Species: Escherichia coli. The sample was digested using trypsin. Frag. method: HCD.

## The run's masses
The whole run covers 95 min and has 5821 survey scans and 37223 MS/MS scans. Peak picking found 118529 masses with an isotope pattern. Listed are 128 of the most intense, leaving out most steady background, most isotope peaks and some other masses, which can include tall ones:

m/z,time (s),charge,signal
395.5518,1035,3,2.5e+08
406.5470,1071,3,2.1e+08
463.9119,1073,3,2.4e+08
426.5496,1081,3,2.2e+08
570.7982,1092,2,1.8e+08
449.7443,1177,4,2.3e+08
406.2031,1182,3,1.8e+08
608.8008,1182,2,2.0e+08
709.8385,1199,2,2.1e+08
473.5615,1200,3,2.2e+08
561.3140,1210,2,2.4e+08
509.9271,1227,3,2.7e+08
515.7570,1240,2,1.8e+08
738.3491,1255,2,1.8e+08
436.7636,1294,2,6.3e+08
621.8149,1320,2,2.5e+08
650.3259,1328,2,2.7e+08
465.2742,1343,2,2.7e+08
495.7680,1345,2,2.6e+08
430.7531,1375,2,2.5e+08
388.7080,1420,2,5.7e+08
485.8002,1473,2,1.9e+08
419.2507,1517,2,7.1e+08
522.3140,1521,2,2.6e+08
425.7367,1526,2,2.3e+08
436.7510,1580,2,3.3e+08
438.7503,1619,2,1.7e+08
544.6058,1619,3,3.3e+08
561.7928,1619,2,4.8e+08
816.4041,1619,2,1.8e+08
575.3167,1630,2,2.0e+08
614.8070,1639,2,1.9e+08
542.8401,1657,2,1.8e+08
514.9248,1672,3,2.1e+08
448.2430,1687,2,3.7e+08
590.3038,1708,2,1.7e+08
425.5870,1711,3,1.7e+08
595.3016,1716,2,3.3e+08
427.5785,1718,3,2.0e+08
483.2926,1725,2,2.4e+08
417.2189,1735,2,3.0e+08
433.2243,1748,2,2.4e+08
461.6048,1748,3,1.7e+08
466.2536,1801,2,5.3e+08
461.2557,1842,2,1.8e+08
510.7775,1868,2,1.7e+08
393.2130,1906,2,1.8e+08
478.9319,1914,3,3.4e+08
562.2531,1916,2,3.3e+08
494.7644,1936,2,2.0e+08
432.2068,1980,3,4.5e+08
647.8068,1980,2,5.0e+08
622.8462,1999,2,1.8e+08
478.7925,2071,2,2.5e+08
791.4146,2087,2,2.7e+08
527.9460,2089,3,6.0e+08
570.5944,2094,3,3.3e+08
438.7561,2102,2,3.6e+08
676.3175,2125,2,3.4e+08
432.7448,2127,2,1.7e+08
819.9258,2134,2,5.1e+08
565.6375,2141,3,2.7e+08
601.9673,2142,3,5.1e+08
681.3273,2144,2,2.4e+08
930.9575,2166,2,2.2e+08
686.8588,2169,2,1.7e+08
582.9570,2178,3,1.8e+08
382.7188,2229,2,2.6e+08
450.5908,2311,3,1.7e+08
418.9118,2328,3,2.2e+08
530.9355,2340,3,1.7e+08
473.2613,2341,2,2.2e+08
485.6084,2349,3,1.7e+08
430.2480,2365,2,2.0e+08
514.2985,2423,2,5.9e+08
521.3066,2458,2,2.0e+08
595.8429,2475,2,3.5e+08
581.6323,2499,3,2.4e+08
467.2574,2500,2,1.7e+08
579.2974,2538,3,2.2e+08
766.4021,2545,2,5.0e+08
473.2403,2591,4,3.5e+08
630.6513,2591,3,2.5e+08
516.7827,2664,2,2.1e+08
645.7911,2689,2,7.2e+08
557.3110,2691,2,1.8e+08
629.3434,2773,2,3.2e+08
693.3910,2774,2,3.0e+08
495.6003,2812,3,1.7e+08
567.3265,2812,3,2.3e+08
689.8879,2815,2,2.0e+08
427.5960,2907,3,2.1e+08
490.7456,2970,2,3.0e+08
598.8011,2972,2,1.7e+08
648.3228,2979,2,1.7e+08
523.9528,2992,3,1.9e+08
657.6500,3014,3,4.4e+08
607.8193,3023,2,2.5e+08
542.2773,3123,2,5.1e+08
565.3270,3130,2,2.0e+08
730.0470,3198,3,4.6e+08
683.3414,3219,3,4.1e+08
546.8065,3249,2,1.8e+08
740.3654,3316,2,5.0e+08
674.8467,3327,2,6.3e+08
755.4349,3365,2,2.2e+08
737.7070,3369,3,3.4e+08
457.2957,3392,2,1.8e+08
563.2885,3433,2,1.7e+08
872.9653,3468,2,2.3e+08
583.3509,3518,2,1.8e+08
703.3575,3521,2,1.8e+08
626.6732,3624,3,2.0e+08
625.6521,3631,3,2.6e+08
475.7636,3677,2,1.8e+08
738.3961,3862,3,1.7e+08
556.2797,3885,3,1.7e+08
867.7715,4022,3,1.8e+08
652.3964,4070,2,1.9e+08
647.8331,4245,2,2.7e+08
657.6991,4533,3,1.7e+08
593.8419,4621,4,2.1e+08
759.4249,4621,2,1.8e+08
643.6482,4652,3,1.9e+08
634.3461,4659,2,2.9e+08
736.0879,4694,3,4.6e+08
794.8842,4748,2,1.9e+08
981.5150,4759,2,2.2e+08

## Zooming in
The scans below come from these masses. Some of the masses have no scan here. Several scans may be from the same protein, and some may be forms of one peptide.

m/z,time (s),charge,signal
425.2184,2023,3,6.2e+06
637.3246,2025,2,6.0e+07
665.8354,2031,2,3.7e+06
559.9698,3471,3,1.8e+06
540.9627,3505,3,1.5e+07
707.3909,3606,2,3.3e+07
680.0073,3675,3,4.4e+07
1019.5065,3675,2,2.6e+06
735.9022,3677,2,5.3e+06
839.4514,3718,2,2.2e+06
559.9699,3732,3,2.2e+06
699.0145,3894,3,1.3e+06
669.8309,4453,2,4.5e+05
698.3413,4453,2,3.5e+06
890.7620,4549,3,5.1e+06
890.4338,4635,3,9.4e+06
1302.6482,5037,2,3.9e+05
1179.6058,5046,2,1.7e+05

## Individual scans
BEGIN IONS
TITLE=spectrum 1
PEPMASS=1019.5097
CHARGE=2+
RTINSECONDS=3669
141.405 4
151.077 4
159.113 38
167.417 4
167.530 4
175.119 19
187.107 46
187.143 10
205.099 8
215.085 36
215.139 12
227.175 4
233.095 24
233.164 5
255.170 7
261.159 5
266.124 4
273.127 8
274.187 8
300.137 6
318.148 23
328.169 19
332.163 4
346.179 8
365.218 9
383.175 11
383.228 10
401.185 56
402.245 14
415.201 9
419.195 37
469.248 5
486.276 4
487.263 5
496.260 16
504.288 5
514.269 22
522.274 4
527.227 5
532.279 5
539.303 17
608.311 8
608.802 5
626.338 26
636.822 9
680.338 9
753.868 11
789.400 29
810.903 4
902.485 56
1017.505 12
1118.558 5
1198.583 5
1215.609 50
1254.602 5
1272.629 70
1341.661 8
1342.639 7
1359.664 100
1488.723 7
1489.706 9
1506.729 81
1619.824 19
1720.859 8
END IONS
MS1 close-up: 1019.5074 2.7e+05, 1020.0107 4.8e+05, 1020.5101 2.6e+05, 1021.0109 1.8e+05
First choice: SVMTLFSGPTDIYSHQVR
Reliability: firm
Source protein: Stringent starvation protein A (sspA, P0ACA5)
What each peak is: {"a(2)": 159.113, "y(1)": 175.119, "b(2)": 187.107, "int(TL-CO)": 187.143, "int(MT-CO)": 205.099, "int(MT-H2O)": 215.085, "int(TL)": 215.139, "int(MT)": 233.095, "int(LF-CO)": 233.164, "int(LF)": 261.159, "int(HQ)": 266.124, "y(2)": 274.187, "b(3)-H2O": 300.137, "b(3)": 318.148, "int(MTL-H2O)": 328.169, "int(VMT)": 332.163, "int(MTL)": 346.179, "b(4)-H2O": 401.185, "y(3)": 402.245, "b(4)": 419.195, "a(5)": 504.288, "b(5)-H2O": 514.269, "y(4)-NH3": 522.274, "b(5)": 532.279, "y(4)": 539.303, "y(10)++": 608.311, "y(5)": 626.338, "y(11)++": 636.822, "y(12)++": 680.338, "y(13)++": 753.868, "y(6)": 789.400, "y(7)": 902.485, "y(8)": 1017.505, "y(9)": 1118.558, "y(10)-NH3": 1198.583, "y(10)": 1215.609, "y(11)": 1272.629, "y(12)-H2O": 1341.661, "y(12)-NH3": 1342.639, "y(12)": 1359.664, "y(13)-H2O": 1488.723, "y(13)-NH3": 1489.706, "y(13)": 1506.729, "y(14)": 1619.824, "y(15)": 1720.859}

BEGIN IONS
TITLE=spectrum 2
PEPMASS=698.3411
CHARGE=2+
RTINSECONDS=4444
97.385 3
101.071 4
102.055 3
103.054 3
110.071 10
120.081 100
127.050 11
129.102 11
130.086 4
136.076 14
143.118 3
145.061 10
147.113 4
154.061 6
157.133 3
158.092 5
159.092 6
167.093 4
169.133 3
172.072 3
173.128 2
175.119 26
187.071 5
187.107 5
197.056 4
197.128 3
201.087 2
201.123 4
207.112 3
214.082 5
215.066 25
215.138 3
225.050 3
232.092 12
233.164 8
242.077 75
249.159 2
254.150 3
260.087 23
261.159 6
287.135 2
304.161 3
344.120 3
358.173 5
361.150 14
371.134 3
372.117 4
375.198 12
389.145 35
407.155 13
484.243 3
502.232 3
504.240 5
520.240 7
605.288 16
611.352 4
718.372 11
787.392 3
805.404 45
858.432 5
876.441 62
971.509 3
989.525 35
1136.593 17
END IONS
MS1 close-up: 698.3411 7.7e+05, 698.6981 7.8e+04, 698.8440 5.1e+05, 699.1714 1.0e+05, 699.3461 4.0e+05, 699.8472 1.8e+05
First choice: (cam)-DSFLASLTEAER
Reliability: fair
Other contenders: D(cam)SFLASLTEAER (speculative)
Source protein: Stringent starvation protein A (sspA, P0ACA5), if the peptide is right
What each peak is under the best match: {"imm. E": 102.055, "imm. F": 120.081, "a(1)": 145.061, "y(1)-NH3": 158.092, "int(SL-CO)": 173.128, "y(1)": 175.119, "int(LT-H2O)": 197.128, "int(EA)": 201.087, "int(SL)": 201.123, "int(LT)": 215.138, "a(2)": 232.092, "int(FL-CO)": 233.164, "b(2)-H2O": 242.077, "b(2)": 260.087, "int(FL)": 261.159, "y(2)-NH3": 287.135, "y(2)": 304.161, "y(3)-NH3": 358.173, "y(3)": 375.198, "b(3)-H2O": 389.145, "b(3)": 407.155, "b(4)-H2O": 502.232, "y(4)": 504.240, "b(4)": 520.240, "y(5)": 605.288, "y(6)": 718.372, "y(7)-H2O": 787.392, "y(7)": 805.404, "y(8)-H2O": 858.432, "y(8)": 876.441, "y(9)-H2O": 971.509, "y(9)": 989.525, "y(10)": 1136.593}

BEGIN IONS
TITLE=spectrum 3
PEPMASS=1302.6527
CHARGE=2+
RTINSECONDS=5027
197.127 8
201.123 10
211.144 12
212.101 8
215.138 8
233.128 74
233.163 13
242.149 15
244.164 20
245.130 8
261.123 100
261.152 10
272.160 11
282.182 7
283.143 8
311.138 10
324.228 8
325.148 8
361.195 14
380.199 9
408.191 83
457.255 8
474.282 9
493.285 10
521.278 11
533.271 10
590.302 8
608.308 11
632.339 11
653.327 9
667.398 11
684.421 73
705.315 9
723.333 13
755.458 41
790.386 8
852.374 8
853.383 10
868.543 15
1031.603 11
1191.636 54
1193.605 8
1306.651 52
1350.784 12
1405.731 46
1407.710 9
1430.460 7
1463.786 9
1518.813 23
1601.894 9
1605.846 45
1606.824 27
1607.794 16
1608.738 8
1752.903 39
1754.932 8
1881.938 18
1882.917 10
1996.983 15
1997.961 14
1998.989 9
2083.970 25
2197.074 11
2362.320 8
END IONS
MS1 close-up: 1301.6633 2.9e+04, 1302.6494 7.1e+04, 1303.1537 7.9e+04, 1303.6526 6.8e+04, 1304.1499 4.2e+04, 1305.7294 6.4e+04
First choice: PYFLSDEFSLVDC(cam)YLAPLLWR
Reliability: firm
Source protein: Stringent starvation protein A (sspA, P0ACA5)
What each peak is: {"int(LS)": 201.123, "int(PL)": 211.144, "a(2)": 233.128, "b(2)": 261.123, "int(LAP)": 282.182, "int(YF-CO)": 283.143, "int(YF)": 311.138, "int(PLL)": 324.228, "y(2)": 361.195, "a(3)": 380.199, "b(3)": 408.191, "y(3)-NH3": 457.255, "y(3)": 474.282, "b(4)": 521.278, "b(5)-H2O": 590.302, "b(5)": 608.308, "y(5)-NH3": 667.398, "y(5)": 684.421, "b(6)-H2O": 705.315, "b(6)": 723.333, "y(6)": 755.458, "b(7)": 852.374, "y(7)": 868.543, "y(8)": 1031.603, "y(9)": 1191.636, "y(10)": 1306.651, "y(11)": 1405.731, "y(12)": 1518.813, "y(13)": 1605.846, "y(14)": 1752.903, "y(15)": 1881.938, "y(16)": 1996.983, "y(18)": 2197.074}

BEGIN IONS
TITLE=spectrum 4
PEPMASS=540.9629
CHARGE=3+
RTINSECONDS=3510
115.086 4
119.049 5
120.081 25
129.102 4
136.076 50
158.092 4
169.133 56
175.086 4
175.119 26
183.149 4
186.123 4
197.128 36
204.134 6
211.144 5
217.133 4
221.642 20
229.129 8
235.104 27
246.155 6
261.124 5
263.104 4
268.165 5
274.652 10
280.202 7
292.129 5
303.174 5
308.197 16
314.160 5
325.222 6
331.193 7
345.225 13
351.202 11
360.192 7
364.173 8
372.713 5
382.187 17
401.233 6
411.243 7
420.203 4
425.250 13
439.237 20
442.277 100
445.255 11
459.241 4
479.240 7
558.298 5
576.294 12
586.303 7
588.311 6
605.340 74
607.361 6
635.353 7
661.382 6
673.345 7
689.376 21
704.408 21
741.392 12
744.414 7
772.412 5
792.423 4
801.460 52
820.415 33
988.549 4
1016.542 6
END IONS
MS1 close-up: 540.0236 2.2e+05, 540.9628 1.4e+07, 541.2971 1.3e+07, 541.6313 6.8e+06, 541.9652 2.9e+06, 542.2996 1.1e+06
First choice: FPHPPLMPVYPVAR
Reliability: firm
Source protein: Stringent starvation protein A (sspA, P0ACA5)
What each peak is: {"imm. F": 120.081, "imm. Y": 136.076, "y(1)-NH3": 158.092, "int(PV-CO)": 169.133, "y(1)": 175.119, "int(PL-CO)": 183.149, "int(PV)": 197.128, "int(PL)": 211.144, "a(2)": 217.133, "y(4)++": 221.642, "y(2)-NH3": 229.129, "y(2)": 246.155, "int(YP)": 261.124, "int(PVA)": 268.165, "y(5)++": 303.174, "int(PPL)": 308.197, "y(3)": 345.225, "int(PVY)": 360.192, "b(3)-H2O": 364.173, "b(3)": 382.187, "y(7)++": 401.233, "y(4)-NH3": 425.250, "int(PPLM)": 439.237, "y(4)": 442.277, "int(HPPL)": 445.255, "b(8)++": 459.241, "b(4)": 479.240, "b(5)": 576.294, "y(5)-NH3": 588.311, "y(5)": 605.340, "int(PPLMPV)": 635.353, "a(6)": 661.382, "int(PHPPLM)": 673.345, "b(6)": 689.376, "y(6)": 704.408, "a(7)": 792.423, "y(7)": 801.460, "b(7)": 820.415, "a(9)": 988.549, "b(9)": 1016.542}

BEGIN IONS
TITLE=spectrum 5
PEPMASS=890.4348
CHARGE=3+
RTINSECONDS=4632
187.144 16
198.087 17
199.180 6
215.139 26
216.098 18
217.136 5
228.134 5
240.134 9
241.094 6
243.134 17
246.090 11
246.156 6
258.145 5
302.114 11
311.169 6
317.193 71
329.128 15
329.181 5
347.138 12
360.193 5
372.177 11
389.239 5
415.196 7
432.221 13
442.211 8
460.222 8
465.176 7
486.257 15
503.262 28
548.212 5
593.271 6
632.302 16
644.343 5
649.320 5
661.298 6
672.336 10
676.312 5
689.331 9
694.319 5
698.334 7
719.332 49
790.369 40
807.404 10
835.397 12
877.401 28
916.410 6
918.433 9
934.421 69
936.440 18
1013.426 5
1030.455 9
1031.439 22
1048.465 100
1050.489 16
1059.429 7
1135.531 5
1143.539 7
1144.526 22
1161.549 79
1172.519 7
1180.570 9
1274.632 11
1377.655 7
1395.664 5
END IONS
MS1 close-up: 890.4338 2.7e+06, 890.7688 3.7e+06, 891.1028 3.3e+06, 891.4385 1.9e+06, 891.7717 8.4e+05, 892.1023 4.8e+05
First choice: IEKDWYTLMNTIINGSASEADAAR
Reliability: firm
Source protein: Stringent starvation protein A (sspA, P0ACA5)
What each peak is: {"int(NT-H2O)": 198.087, "a(2)": 215.139, "int(NT)": 216.098, "int(IN)": 228.134, "int(EK-H2O)": 240.134, "b(2)": 243.134, "int(MN)": 246.090, "y(2)": 246.156, "int(EK)": 258.145, "int(DW)": 302.114, "int(NTI-H2O)": 311.169, "y(3)": 317.193, "int(MNT-H2O)": 329.128, "int(NTI)": 329.181, "int(MNT)": 347.138, "y(4)-NH3": 415.196, "y(4)": 432.221, "int(TLMN)": 460.222, "int(DWY)": 465.176, "b(4)": 486.257, "y(5)": 503.262, "int(KDWY)": 593.271, "y(6)": 632.302, "a(5)": 644.343, "b(5)": 672.336, "b(11)-H2O++": 689.331, "b(11)++": 698.334, "y(7)": 719.332, "y(8)": 790.369, "a(6)": 807.404, "b(6)": 835.397, "y(9)": 877.401, "y(10)-H2O": 916.410, "b(7)-H2O": 918.433, "y(10)": 934.421, "b(7)": 936.440, "y(11)-H2O": 1030.455, "y(11)-NH3": 1031.439, "y(11)": 1048.465, "y(12)-H2O": 1143.539, "y(12)-NH3": 1144.526, "y(12)": 1161.549, "b(9)": 1180.570, "y(13)": 1274.632, "b(11)-H2O": 1377.655, "b(11)": 1395.664}

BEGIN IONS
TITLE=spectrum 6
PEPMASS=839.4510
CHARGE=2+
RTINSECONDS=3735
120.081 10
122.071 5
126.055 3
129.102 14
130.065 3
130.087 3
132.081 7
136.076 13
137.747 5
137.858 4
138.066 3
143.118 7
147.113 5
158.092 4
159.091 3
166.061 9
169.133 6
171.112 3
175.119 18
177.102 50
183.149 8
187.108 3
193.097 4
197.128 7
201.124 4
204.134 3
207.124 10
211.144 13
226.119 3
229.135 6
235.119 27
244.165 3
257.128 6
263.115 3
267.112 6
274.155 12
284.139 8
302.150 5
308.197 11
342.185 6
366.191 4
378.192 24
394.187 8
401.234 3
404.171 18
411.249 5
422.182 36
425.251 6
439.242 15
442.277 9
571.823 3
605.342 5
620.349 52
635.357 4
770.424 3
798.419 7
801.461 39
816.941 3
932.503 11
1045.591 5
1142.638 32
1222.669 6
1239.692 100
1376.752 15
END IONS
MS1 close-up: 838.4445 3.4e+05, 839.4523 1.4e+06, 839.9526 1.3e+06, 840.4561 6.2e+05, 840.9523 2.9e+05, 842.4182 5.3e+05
Relative to scan 4, this peptide measures about 57.02 Da heavier. Shared peaks include scan 4's y(1), y(4), y(5), y(7) and y(7)++.
First choice: (cam)-FPHPPLMPVYPVAR
Reliability: fair
Source protein: Stringent starvation protein A (sspA, P0ACA5), if the peptide is right
What each peak is: {"imm. F": 120.081, "imm. Y": 136.076, "int(VA-CO)": 143.118, "y(1)-NH3": 158.092, "int(PV-CO)": 169.133, "int(VA)": 171.112, "y(1)": 175.119, "a(1)": 177.102, "int(PL-CO)": 183.149, "int(PV)": 197.128, "int(PH-CO)": 207.124, "int(PL)": 211.144, "int(PH)": 235.119, "a(2)": 274.155, "b(2)-H2O": 284.139, "b(2)": 302.150, "int(PPL)": 308.197, "int(PLM)": 342.185, "y(7)++": 401.234, "y(4)-NH3": 425.251, "y(4)": 442.277, "y(10)++": 571.823, "y(5)": 605.342, "y(11)++": 620.349, "int(PPLMPV)": 635.357, "y(7)": 801.461, "y(8)": 932.503, "y(9)": 1045.591, "y(10)": 1142.638, "y(11)-NH3": 1222.669, "y(11)": 1239.692, "y(12)": 1376.752}

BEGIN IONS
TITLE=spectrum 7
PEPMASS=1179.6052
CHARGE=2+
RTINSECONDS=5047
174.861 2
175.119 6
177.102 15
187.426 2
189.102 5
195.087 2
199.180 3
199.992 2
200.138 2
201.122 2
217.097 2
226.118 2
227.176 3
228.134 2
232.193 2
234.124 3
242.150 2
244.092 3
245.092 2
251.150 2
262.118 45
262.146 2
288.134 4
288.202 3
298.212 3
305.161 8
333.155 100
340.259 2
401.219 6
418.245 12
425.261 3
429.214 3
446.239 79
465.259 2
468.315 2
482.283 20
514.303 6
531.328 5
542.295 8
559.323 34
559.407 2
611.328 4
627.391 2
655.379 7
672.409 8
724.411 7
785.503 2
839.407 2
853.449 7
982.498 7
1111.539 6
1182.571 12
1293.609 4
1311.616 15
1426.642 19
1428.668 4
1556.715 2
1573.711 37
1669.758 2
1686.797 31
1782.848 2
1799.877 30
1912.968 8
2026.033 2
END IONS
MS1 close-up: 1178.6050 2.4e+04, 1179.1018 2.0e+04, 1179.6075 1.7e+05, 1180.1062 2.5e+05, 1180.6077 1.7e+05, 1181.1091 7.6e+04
First choice: (cam)-FGALILLFDEAEEELEGHLR
Reliability: fair
Source protein: Uncharacterized protein YhcO (yhcO, P64618), if the peptide is right
What each peak is: {"y(1)": 175.119, "a(1)": 177.102, "int(GH)": 195.087, "int(LI-CO)": 199.180, "int(LI)": 227.176, "a(2)": 234.124, "int(GAL)": 242.150, "int(HL)": 251.150, "b(2)": 262.118, "y(2)": 288.202, "int(ALI)": 298.212, "a(3)": 305.161, "b(3)": 333.155, "int(LIL)": 340.259, "a(4)": 418.245, "y(3)": 425.261, "b(4)": 446.239, "y(4)-NH3": 465.259, "y(4)": 482.283, "a(5)": 531.328, "b(5)": 559.323, "y(5)": 611.328, "b(6)": 672.409, "y(6)": 724.411, "y(7)": 853.449, "y(8)": 982.498, "y(9)": 1111.539, "y(10)": 1182.571, "y(11)-H2O": 1293.609, "y(11)": 1311.616, "y(12)": 1426.642, "y(13)": 1573.711, "y(14)-NH3": 1669.758, "y(14)": 1686.797, "y(15)-NH3": 1782.848, "y(15)": 1799.877, "y(16)": 1912.968, "y(17)": 2026.033}

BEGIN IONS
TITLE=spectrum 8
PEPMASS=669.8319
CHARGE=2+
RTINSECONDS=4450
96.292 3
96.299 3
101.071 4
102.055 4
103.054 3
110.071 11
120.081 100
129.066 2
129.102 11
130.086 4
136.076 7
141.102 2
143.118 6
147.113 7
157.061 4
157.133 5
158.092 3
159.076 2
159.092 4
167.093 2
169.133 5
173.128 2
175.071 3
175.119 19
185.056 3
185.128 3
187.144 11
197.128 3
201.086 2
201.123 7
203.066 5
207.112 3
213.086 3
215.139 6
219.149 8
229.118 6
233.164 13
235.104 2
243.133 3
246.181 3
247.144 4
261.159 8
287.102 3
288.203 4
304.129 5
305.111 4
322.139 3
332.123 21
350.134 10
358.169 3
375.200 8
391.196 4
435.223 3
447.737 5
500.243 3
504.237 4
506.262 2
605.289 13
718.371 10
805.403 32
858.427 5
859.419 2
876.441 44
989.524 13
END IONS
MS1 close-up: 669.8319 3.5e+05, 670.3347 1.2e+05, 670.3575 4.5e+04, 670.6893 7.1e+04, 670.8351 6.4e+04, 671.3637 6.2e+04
First choice: DSFLASLTEAER
Reliability: firm
Source protein: Stringent starvation protein A (sspA, P0ACA5)
What each peak is: {"imm. E": 102.055, "imm. F": 120.081, "int(LA-CO)": 157.133, "y(1)-NH3": 158.092, "int(AS)": 159.076, "int(SL-CO)": 173.128, "a(2)": 175.071, "y(1)": 175.119, "b(2)-H2O": 185.056, "int(LA)": 185.128, "int(LT-CO)": 187.144, "int(LT-H2O)": 197.128, "int(EA)": 201.086, "int(SL)": 201.123, "b(2)": 203.066, "int(LT)": 215.139, "int(FL-CO)": 233.164, "int(FL)": 261.159, "a(3)": 322.139, "b(3)-H2O": 332.123, "b(3)": 350.134, "y(3)-NH3": 358.169, "y(3)": 375.200, "y(4)": 504.237, "y(5)": 605.289, "y(6)": 718.371, "y(7)": 805.403, "y(8)-H2O": 858.427, "y(8)-NH3": 859.419, "y(8)": 876.441, "y(9)": 989.524}

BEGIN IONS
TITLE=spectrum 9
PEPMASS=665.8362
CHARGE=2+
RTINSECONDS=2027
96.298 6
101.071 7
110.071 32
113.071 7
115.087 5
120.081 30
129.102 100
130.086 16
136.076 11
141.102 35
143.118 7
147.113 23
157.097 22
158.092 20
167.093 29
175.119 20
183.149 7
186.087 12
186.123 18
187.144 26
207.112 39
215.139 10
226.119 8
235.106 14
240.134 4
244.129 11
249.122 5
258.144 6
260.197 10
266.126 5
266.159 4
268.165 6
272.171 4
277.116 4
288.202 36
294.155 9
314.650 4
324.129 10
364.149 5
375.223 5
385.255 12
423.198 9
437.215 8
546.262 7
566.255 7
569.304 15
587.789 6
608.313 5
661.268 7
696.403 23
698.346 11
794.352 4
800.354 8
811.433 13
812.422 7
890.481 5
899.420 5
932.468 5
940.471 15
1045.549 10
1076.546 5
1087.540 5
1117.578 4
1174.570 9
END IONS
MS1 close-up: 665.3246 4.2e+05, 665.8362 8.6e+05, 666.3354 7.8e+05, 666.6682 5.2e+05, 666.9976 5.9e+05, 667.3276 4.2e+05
First choice: GVSFEIEH(cam)VEK
Reliability: fair
Source protein: Stringent starvation protein A (sspA, P0ACA5), if the peptide is right
What each peak is: {"imm. H": 110.071, "imm. F": 120.081, "a(2)": 129.102, "y(1)-NH3": 130.086, "y(1)": 147.113, "b(2)": 157.097, "b(3)-H2O": 226.119, "b(3)": 244.129, "y(2)-H2O": 258.144, "int(SFE)": 364.149, "y(3)": 375.223, "int(EH(cam)V)": 423.198, "int(IEH(cam))": 437.215, "int(EIEH(cam))": 566.255, "y(4)": 569.304, "y(9)++": 587.789, "y(5)": 698.346, "y(6)": 811.433, "y(7)": 940.471, "y(8)": 1087.540, "y(9)": 1174.570}

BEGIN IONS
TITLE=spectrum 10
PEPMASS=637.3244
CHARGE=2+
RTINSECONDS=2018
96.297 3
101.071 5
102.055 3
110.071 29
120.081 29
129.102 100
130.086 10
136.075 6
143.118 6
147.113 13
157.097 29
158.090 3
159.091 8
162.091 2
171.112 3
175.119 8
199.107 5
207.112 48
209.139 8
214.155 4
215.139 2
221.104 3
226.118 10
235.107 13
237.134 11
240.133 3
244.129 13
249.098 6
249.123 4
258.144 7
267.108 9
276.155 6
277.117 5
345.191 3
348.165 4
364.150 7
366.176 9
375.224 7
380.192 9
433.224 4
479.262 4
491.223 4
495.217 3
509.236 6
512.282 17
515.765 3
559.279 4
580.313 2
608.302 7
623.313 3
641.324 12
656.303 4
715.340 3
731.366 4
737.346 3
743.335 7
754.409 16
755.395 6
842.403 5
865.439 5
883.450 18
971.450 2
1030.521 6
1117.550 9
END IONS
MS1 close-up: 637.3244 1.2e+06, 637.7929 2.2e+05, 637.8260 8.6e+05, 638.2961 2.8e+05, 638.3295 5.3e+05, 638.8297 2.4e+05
First choice: GVSFEIEHVEK
Reliability: firm
Source protein: Stringent starvation protein A (sspA, P0ACA5)
What each peak is: {"imm. E": 102.055, "imm. H": 110.071, "imm. F": 120.081, "a(2)": 129.102, "y(1)-NH3": 130.086, "y(1)": 147.113, "b(2)": 157.097, "int(SF-CO)": 207.112, "int(HV-CO)": 209.139, "b(3)-H2O": 226.118, "int(SF)": 235.107, "int(HV)": 237.134, "b(3)": 244.129, "int(EH-H2O)": 249.098, "int(FE-CO)": 249.123, "y(2)-H2O": 258.144, "int(EH)": 267.108, "y(2)": 276.155, "int(FE)": 277.117, "int(EHV-H2O)": 348.165, "int(SFE)": 364.150, "int(EHV)": 366.176, "y(3)": 375.224, "int(IEH)": 380.192, "y(7)-H2O++": 433.224, "int(IEHV)": 479.262, "int(EHVE)": 495.217, "int(EIEH)": 509.236, "y(4)": 512.282, "y(8)++": 515.765, "y(9)++": 559.279, "y(5)-H2O": 623.313, "y(5)": 641.324, "y(6)": 754.409, "y(7)-H2O": 865.439, "y(7)": 883.450, "y(8)": 1030.521, "y(9)": 1117.550}

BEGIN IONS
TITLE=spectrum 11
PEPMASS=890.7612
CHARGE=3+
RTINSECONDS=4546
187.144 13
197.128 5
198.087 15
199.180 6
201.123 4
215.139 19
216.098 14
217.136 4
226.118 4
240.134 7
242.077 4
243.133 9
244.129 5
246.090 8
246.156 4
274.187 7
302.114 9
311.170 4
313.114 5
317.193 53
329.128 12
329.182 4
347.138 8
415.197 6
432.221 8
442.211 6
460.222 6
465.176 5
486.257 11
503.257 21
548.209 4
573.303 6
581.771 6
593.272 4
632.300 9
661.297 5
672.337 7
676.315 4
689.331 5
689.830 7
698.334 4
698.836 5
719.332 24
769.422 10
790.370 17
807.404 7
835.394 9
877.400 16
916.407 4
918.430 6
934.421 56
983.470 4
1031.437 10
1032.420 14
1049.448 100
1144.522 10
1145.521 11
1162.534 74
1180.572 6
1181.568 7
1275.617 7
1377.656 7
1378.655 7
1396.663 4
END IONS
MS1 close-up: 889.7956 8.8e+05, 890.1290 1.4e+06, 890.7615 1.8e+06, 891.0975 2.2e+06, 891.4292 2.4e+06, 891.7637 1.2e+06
Relative to scan 5, this peptide measures about 0.98 Da heavier. Shared peaks include that scan's y(3), y(4), y(5), y(6), y(7), y(8), y(9) and y(10). Shifted by that mass: that scan's y(11) to 1049.448, y(12) to 1162.534, y(13) to 1275.617.
First choice: IEKDWYTLMNTIIN(deam)GSASEADAAR
Reliability: firm
Source protein: Stringent starvation protein A (sspA, P0ACA5)
What each peak is: {"int(NT-H2O)": 198.087, "a(2)": 215.139, "int(NT)": 216.098, "b(2)": 243.133, "int(KD)": 244.129, "int(MN)": 246.090, "y(2)": 246.156, "int(DW)": 302.114, "int(NTI-H2O)": 311.170, "y(3)": 317.193, "int(MNT-H2O)": 329.128, "int(NTI)": 329.182, "int(MNT)": 347.138, "y(4)-NH3": 415.197, "y(4)": 432.221, "int(TLMN)": 460.222, "int(DWY)": 465.176, "b(4)": 486.257, "y(5)": 503.257, "y(12)++": 581.771, "int(KDWY)": 593.272, "y(6)": 632.300, "b(5)": 672.337, "b(11)-H2O++": 689.331, "b(11)-H2O++ isotope": 689.830, "b(11)++": 698.334, "b(11)++ isotope": 698.836, "y(7)": 719.332, "y(8)": 790.370, "a(6)": 807.404, "b(6)": 835.394, "y(9)": 877.400, "y(10)-H2O": 916.407, "y(10)": 934.421, "y(11)-H2O": 1031.437, "y(11)-NH3": 1032.420, "y(11)": 1049.448, "y(12)-H2O": 1144.522, "y(12)-H2O isotope": 1145.521, "y(12)": 1162.534, "b(9)": 1180.572, "b(9) isotope": 1181.568, "y(13)": 1275.617, "b(11)-H2O": 1377.656, "b(11)-H2O isotope": 1378.655}

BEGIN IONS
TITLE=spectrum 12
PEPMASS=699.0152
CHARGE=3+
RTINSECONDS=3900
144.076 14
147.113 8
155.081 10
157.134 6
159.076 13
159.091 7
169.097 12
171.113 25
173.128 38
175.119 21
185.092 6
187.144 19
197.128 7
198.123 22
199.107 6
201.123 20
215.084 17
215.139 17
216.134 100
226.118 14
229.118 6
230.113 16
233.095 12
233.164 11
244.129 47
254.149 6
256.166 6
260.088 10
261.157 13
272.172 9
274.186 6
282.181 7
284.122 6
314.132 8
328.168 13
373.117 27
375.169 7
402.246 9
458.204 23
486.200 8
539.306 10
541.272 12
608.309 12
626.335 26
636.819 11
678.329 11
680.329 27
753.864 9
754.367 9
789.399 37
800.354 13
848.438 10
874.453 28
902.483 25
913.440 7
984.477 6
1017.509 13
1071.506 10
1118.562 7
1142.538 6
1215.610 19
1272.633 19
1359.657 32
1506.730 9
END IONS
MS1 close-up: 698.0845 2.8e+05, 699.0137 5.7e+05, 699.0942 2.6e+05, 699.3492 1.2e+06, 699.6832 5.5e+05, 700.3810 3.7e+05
Against scan 1, this peptide measures about 57.02 Da heavier. The peaks in common include that scan's y(10), y(10)++, y(11), y(11)++, y(12), y(12)++, y(13) and y(13)++. Moved by the same mass: that scan's b(2) to 244.129, b(3) to 375.169.
First choice: (cam)-SVMTLFSGPTDIYSHQVR
Reliability: fair
Source protein: Stringent starvation protein A (sspA, P0ACA5), if the peptide is right
What each peak is: {"int(GP)": 155.081, "int(PT-CO)": 171.113, "y(1)": 175.119, "int(TL-CO)": 187.144, "int(TL-H2O)": 197.128, "int(PT)": 199.107, "int(DI-CO)": 201.123, "int(MT-H2O)": 215.084, "int(TL)": 215.139, "a(2)": 216.134, "b(2)-H2O": 226.118, "int(DI)": 229.118, "int(MT)": 233.095, "b(2)": 244.129, "y(2)": 274.186, "int(PTD)": 314.132, "b(3)": 375.169, "y(3)": 402.246, "b(4)-H2O": 458.204, "y(4)": 539.306, "y(10)++": 608.309, "y(5)": 626.335, "y(11)++": 636.819, "y(12)++": 680.329, "y(13)++": 753.864, "y(13)++ isotope": 754.367, "y(6)": 789.399, "y(7)": 902.483, "y(8)": 1017.509, "y(9)": 1118.562, "y(10)": 1215.610, "y(11)": 1272.633, "y(12)": 1359.657, "y(13)": 1506.730}

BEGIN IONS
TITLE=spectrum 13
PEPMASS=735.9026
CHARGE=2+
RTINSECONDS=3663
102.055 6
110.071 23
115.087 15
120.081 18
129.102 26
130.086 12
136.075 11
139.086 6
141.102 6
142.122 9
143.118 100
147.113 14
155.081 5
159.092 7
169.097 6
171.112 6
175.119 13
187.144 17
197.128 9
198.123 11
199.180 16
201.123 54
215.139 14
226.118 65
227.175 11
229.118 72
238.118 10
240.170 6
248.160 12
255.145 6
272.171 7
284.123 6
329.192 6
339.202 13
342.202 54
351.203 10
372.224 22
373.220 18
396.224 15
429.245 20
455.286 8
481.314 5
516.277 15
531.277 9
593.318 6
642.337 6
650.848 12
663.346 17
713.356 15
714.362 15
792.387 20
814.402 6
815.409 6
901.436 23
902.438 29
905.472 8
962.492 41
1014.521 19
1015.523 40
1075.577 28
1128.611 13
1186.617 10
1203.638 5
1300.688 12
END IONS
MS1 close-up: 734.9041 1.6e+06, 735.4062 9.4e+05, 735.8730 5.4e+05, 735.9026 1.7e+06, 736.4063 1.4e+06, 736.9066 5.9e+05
First choice: (cam)-LPQLGIEFSGPGAK
Reliability: good
Source protein: Stringent starvation protein A (sspA, P0ACA5)
What each peak is: {"imm. E": 102.055, "imm. F": 120.081, "y(1)-H2O": 129.102, "y(1)-NH3": 130.086, "a(1)": 143.118, "y(1)": 147.113, "b(1)": 171.112, "y(2)-NH3": 201.123, "int(PGA)": 226.118, "a(2)": 240.170, "int(PQL)": 339.202, "y(4)": 372.224, "b(3)": 396.224, "y(5)": 429.245, "y(6)": 516.277, "y(12)-H2O++": 593.318, "y(13)-NH3++": 642.337, "y(13)++": 650.848, "y(7)": 663.346, "y(8)": 792.387, "y(9)": 905.472, "y(10)": 962.492, "y(11)": 1075.577, "y(12)-NH3": 1186.617, "y(12)": 1203.638, "y(13)": 1300.688}

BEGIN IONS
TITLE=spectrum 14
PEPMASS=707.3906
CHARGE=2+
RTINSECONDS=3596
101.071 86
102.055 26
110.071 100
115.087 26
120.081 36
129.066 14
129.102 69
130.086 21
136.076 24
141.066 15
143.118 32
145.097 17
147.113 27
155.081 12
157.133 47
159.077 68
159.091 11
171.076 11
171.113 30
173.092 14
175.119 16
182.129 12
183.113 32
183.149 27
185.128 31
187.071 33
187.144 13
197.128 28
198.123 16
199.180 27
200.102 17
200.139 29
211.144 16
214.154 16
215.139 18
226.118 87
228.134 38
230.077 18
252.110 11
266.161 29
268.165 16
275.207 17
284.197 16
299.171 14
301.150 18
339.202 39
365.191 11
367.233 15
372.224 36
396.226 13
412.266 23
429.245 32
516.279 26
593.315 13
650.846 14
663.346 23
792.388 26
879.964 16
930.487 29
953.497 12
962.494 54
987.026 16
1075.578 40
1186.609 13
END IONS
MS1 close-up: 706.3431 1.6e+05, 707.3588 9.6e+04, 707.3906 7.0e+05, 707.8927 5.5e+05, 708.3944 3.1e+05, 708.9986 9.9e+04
Compared with scan 13, the neutral mass is about 57.02 Da lighter. Shared peaks include scan 13's y(4), y(5), y(6), y(7), y(8), y(10), y(11) and y(13)++. Shifted by that mass: scan 13's b(3) to 339.202.
First choice: LPQLGIEFSGPGAK
Reliability: firm
Source protein: Stringent starvation protein A (sspA, P0ACA5)
What each peak is: {"imm. Q": 101.071, "imm. E": 102.055, "imm. F": 120.081, "y(1)-H2O": 129.102, "y(1)-NH3": 130.086, "y(1)": 147.113, "a(2)": 183.149, "y(2)-H2O": 200.139, "b(2)": 211.144, "int(PGA)": 226.118, "int(LGI)": 284.197, "int(QLG)": 299.171, "b(3)": 339.202, "y(4)": 372.224, "int(PQLG)": 396.226, "y(5)": 429.245, "y(6)": 516.279, "y(12)-H2O++": 593.315, "y(13)++": 650.846, "y(7)": 663.346, "y(8)": 792.388, "y(10)": 962.494, "y(11)": 1075.578, "y(12)-NH3": 1186.609}

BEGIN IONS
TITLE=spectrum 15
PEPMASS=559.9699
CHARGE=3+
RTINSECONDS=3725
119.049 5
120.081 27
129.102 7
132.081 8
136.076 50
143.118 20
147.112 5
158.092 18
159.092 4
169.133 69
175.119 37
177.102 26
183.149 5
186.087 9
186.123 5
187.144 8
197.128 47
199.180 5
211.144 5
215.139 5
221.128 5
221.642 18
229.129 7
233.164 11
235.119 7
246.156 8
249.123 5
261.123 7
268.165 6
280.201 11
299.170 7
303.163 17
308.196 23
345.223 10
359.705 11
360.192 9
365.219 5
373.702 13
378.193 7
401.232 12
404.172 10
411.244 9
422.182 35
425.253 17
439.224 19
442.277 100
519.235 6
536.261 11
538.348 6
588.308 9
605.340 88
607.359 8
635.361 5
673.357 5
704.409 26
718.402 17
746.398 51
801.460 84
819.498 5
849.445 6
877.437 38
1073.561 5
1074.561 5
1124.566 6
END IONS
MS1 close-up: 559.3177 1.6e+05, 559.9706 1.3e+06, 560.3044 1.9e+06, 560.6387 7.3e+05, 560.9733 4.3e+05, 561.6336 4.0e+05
First choice: (cam)-FPHPPLMPVYPVAR
Reliability: speculative
Other contenders: FPH(cam)PPLMPVYPVAR (speculative)
Source protein: Stringent starvation protein A (sspA, P0ACA5), if the peptide is right
What each peak is under the best match: {"imm. F": 120.081, "imm. Y": 136.076, "y(1)-NH3": 158.092, "int(PV-CO)": 169.133, "y(1)": 175.119, "a(1)": 177.102, "int(PL-CO)": 183.149, "int(PV)": 197.128, "int(PL)": 211.144, "y(4)++": 221.642, "y(2)-NH3": 229.129, "int(PH)": 235.119, "y(2)": 246.156, "int(YP)": 261.123, "int(PVA)": 268.165, "int(PPL)": 308.196, "y(3)": 345.223, "int(PVY)": 360.192, "b(6)++": 373.702, "y(7)++": 401.232, "y(4)-NH3": 425.253, "b(7)++": 439.224, "y(4)": 442.277, "b(4)": 536.261, "y(5)-NH3": 588.308, "y(5)": 605.340, "int(PPLMPV)": 635.361, "y(6)": 704.409, "a(6)": 718.402, "b(6)": 746.398, "y(7)": 801.460, "a(7)": 849.445, "b(7)": 877.437, "b(9)": 1073.561, "b(9) isotope": 1074.561}

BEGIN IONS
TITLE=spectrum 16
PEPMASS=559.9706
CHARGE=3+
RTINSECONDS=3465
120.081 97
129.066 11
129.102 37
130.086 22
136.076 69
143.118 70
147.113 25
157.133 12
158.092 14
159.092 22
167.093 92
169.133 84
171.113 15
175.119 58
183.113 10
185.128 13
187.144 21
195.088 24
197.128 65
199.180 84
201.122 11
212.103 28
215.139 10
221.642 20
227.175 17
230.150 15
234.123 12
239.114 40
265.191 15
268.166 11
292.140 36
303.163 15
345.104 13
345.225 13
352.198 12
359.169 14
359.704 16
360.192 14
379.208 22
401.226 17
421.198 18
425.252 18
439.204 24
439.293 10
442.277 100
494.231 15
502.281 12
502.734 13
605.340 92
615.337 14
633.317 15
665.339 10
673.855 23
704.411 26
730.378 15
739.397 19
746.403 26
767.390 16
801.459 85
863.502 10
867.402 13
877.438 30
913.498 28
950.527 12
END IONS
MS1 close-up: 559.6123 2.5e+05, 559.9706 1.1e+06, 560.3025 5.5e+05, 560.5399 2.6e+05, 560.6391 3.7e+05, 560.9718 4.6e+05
First choice: (cam)-FPHPPLMPVYPVAR
Reliability: speculative
Other contenders: FPH(cam)PPLMPVYPVAR (speculative)
Source protein: Stringent starvation protein A (sspA, P0ACA5), if the peptide is right
What each peak is under the best match: {"imm. F": 120.081, "imm. Y": 136.076, "y(1)-NH3": 158.092, "y(1)": 175.119, "y(4)++": 221.642, "int(PVA)": 268.166, "y(3)": 345.225, "int(PVY)": 360.192, "b(3)-H2O": 421.198, "y(4)-NH3": 425.252, "b(3)": 439.204, "y(4)": 442.277, "y(5)": 605.340, "b(5)": 633.317, "y(6)": 704.411, "b(6)": 746.403, "y(7)": 801.459, "b(7)": 877.438}

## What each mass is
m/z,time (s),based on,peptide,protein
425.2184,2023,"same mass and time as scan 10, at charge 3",GVSFEIEHVEK,sspA
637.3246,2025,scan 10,GVSFEIEHVEK,sspA
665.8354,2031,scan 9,GVSFEIEH(cam)VEK (uncertain),"sspA, if the peptide is right"
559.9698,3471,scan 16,(cam)-FPHPPLMPVYPVAR (only a guess),"sspA, if the peptide is right"
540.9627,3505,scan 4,FPHPPLMPVYPVAR,sspA
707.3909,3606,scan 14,LPQLGIEFSGPGAK,sspA
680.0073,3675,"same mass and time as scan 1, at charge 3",SVMTLFSGPTDIYSHQVR,sspA
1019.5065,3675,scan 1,SVMTLFSGPTDIYSHQVR,sspA
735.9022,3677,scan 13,(cam)-LPQLGIEFSGPGAK,sspA
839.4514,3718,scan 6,(cam)-FPHPPLMPVYPVAR (uncertain),"sspA, if the peptide is right"
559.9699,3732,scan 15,(cam)-FPHPPLMPVYPVAR (only a guess),"sspA, if the peptide is right"
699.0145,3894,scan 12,(cam)-SVMTLFSGPTDIYSHQVR (uncertain),"sspA, if the peptide is right"
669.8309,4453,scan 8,DSFLASLTEAER,sspA
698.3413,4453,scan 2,(cam)-DSFLASLTEAER (uncertain),"sspA, if the peptide is right"
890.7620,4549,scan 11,IEKDWYTLMNTIIN(deam)GSASEADAAR,sspA
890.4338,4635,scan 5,IEKDWYTLMNTIINGSASEADAAR,sspA
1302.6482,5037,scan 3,PYFLSDEFSLVDC(cam)YLAPLLWR,sspA
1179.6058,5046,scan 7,(cam)-FGALILLFDEAEEELEGHLR (uncertain),"yhcO, if the peptide is right"

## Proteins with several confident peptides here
- Scans 1, 3, 4, 5, 8, 10, 11, 13 and 14: 7 peptides of Stringent starvation protein A (sspA, P0ACA5). These scans cover residues 9-26, 33-43, 83-96, 106-129, 147-181 and 194-205 of its 212 residues. Scans 2, 6, 9, 12, 15 and 16 may belong here too.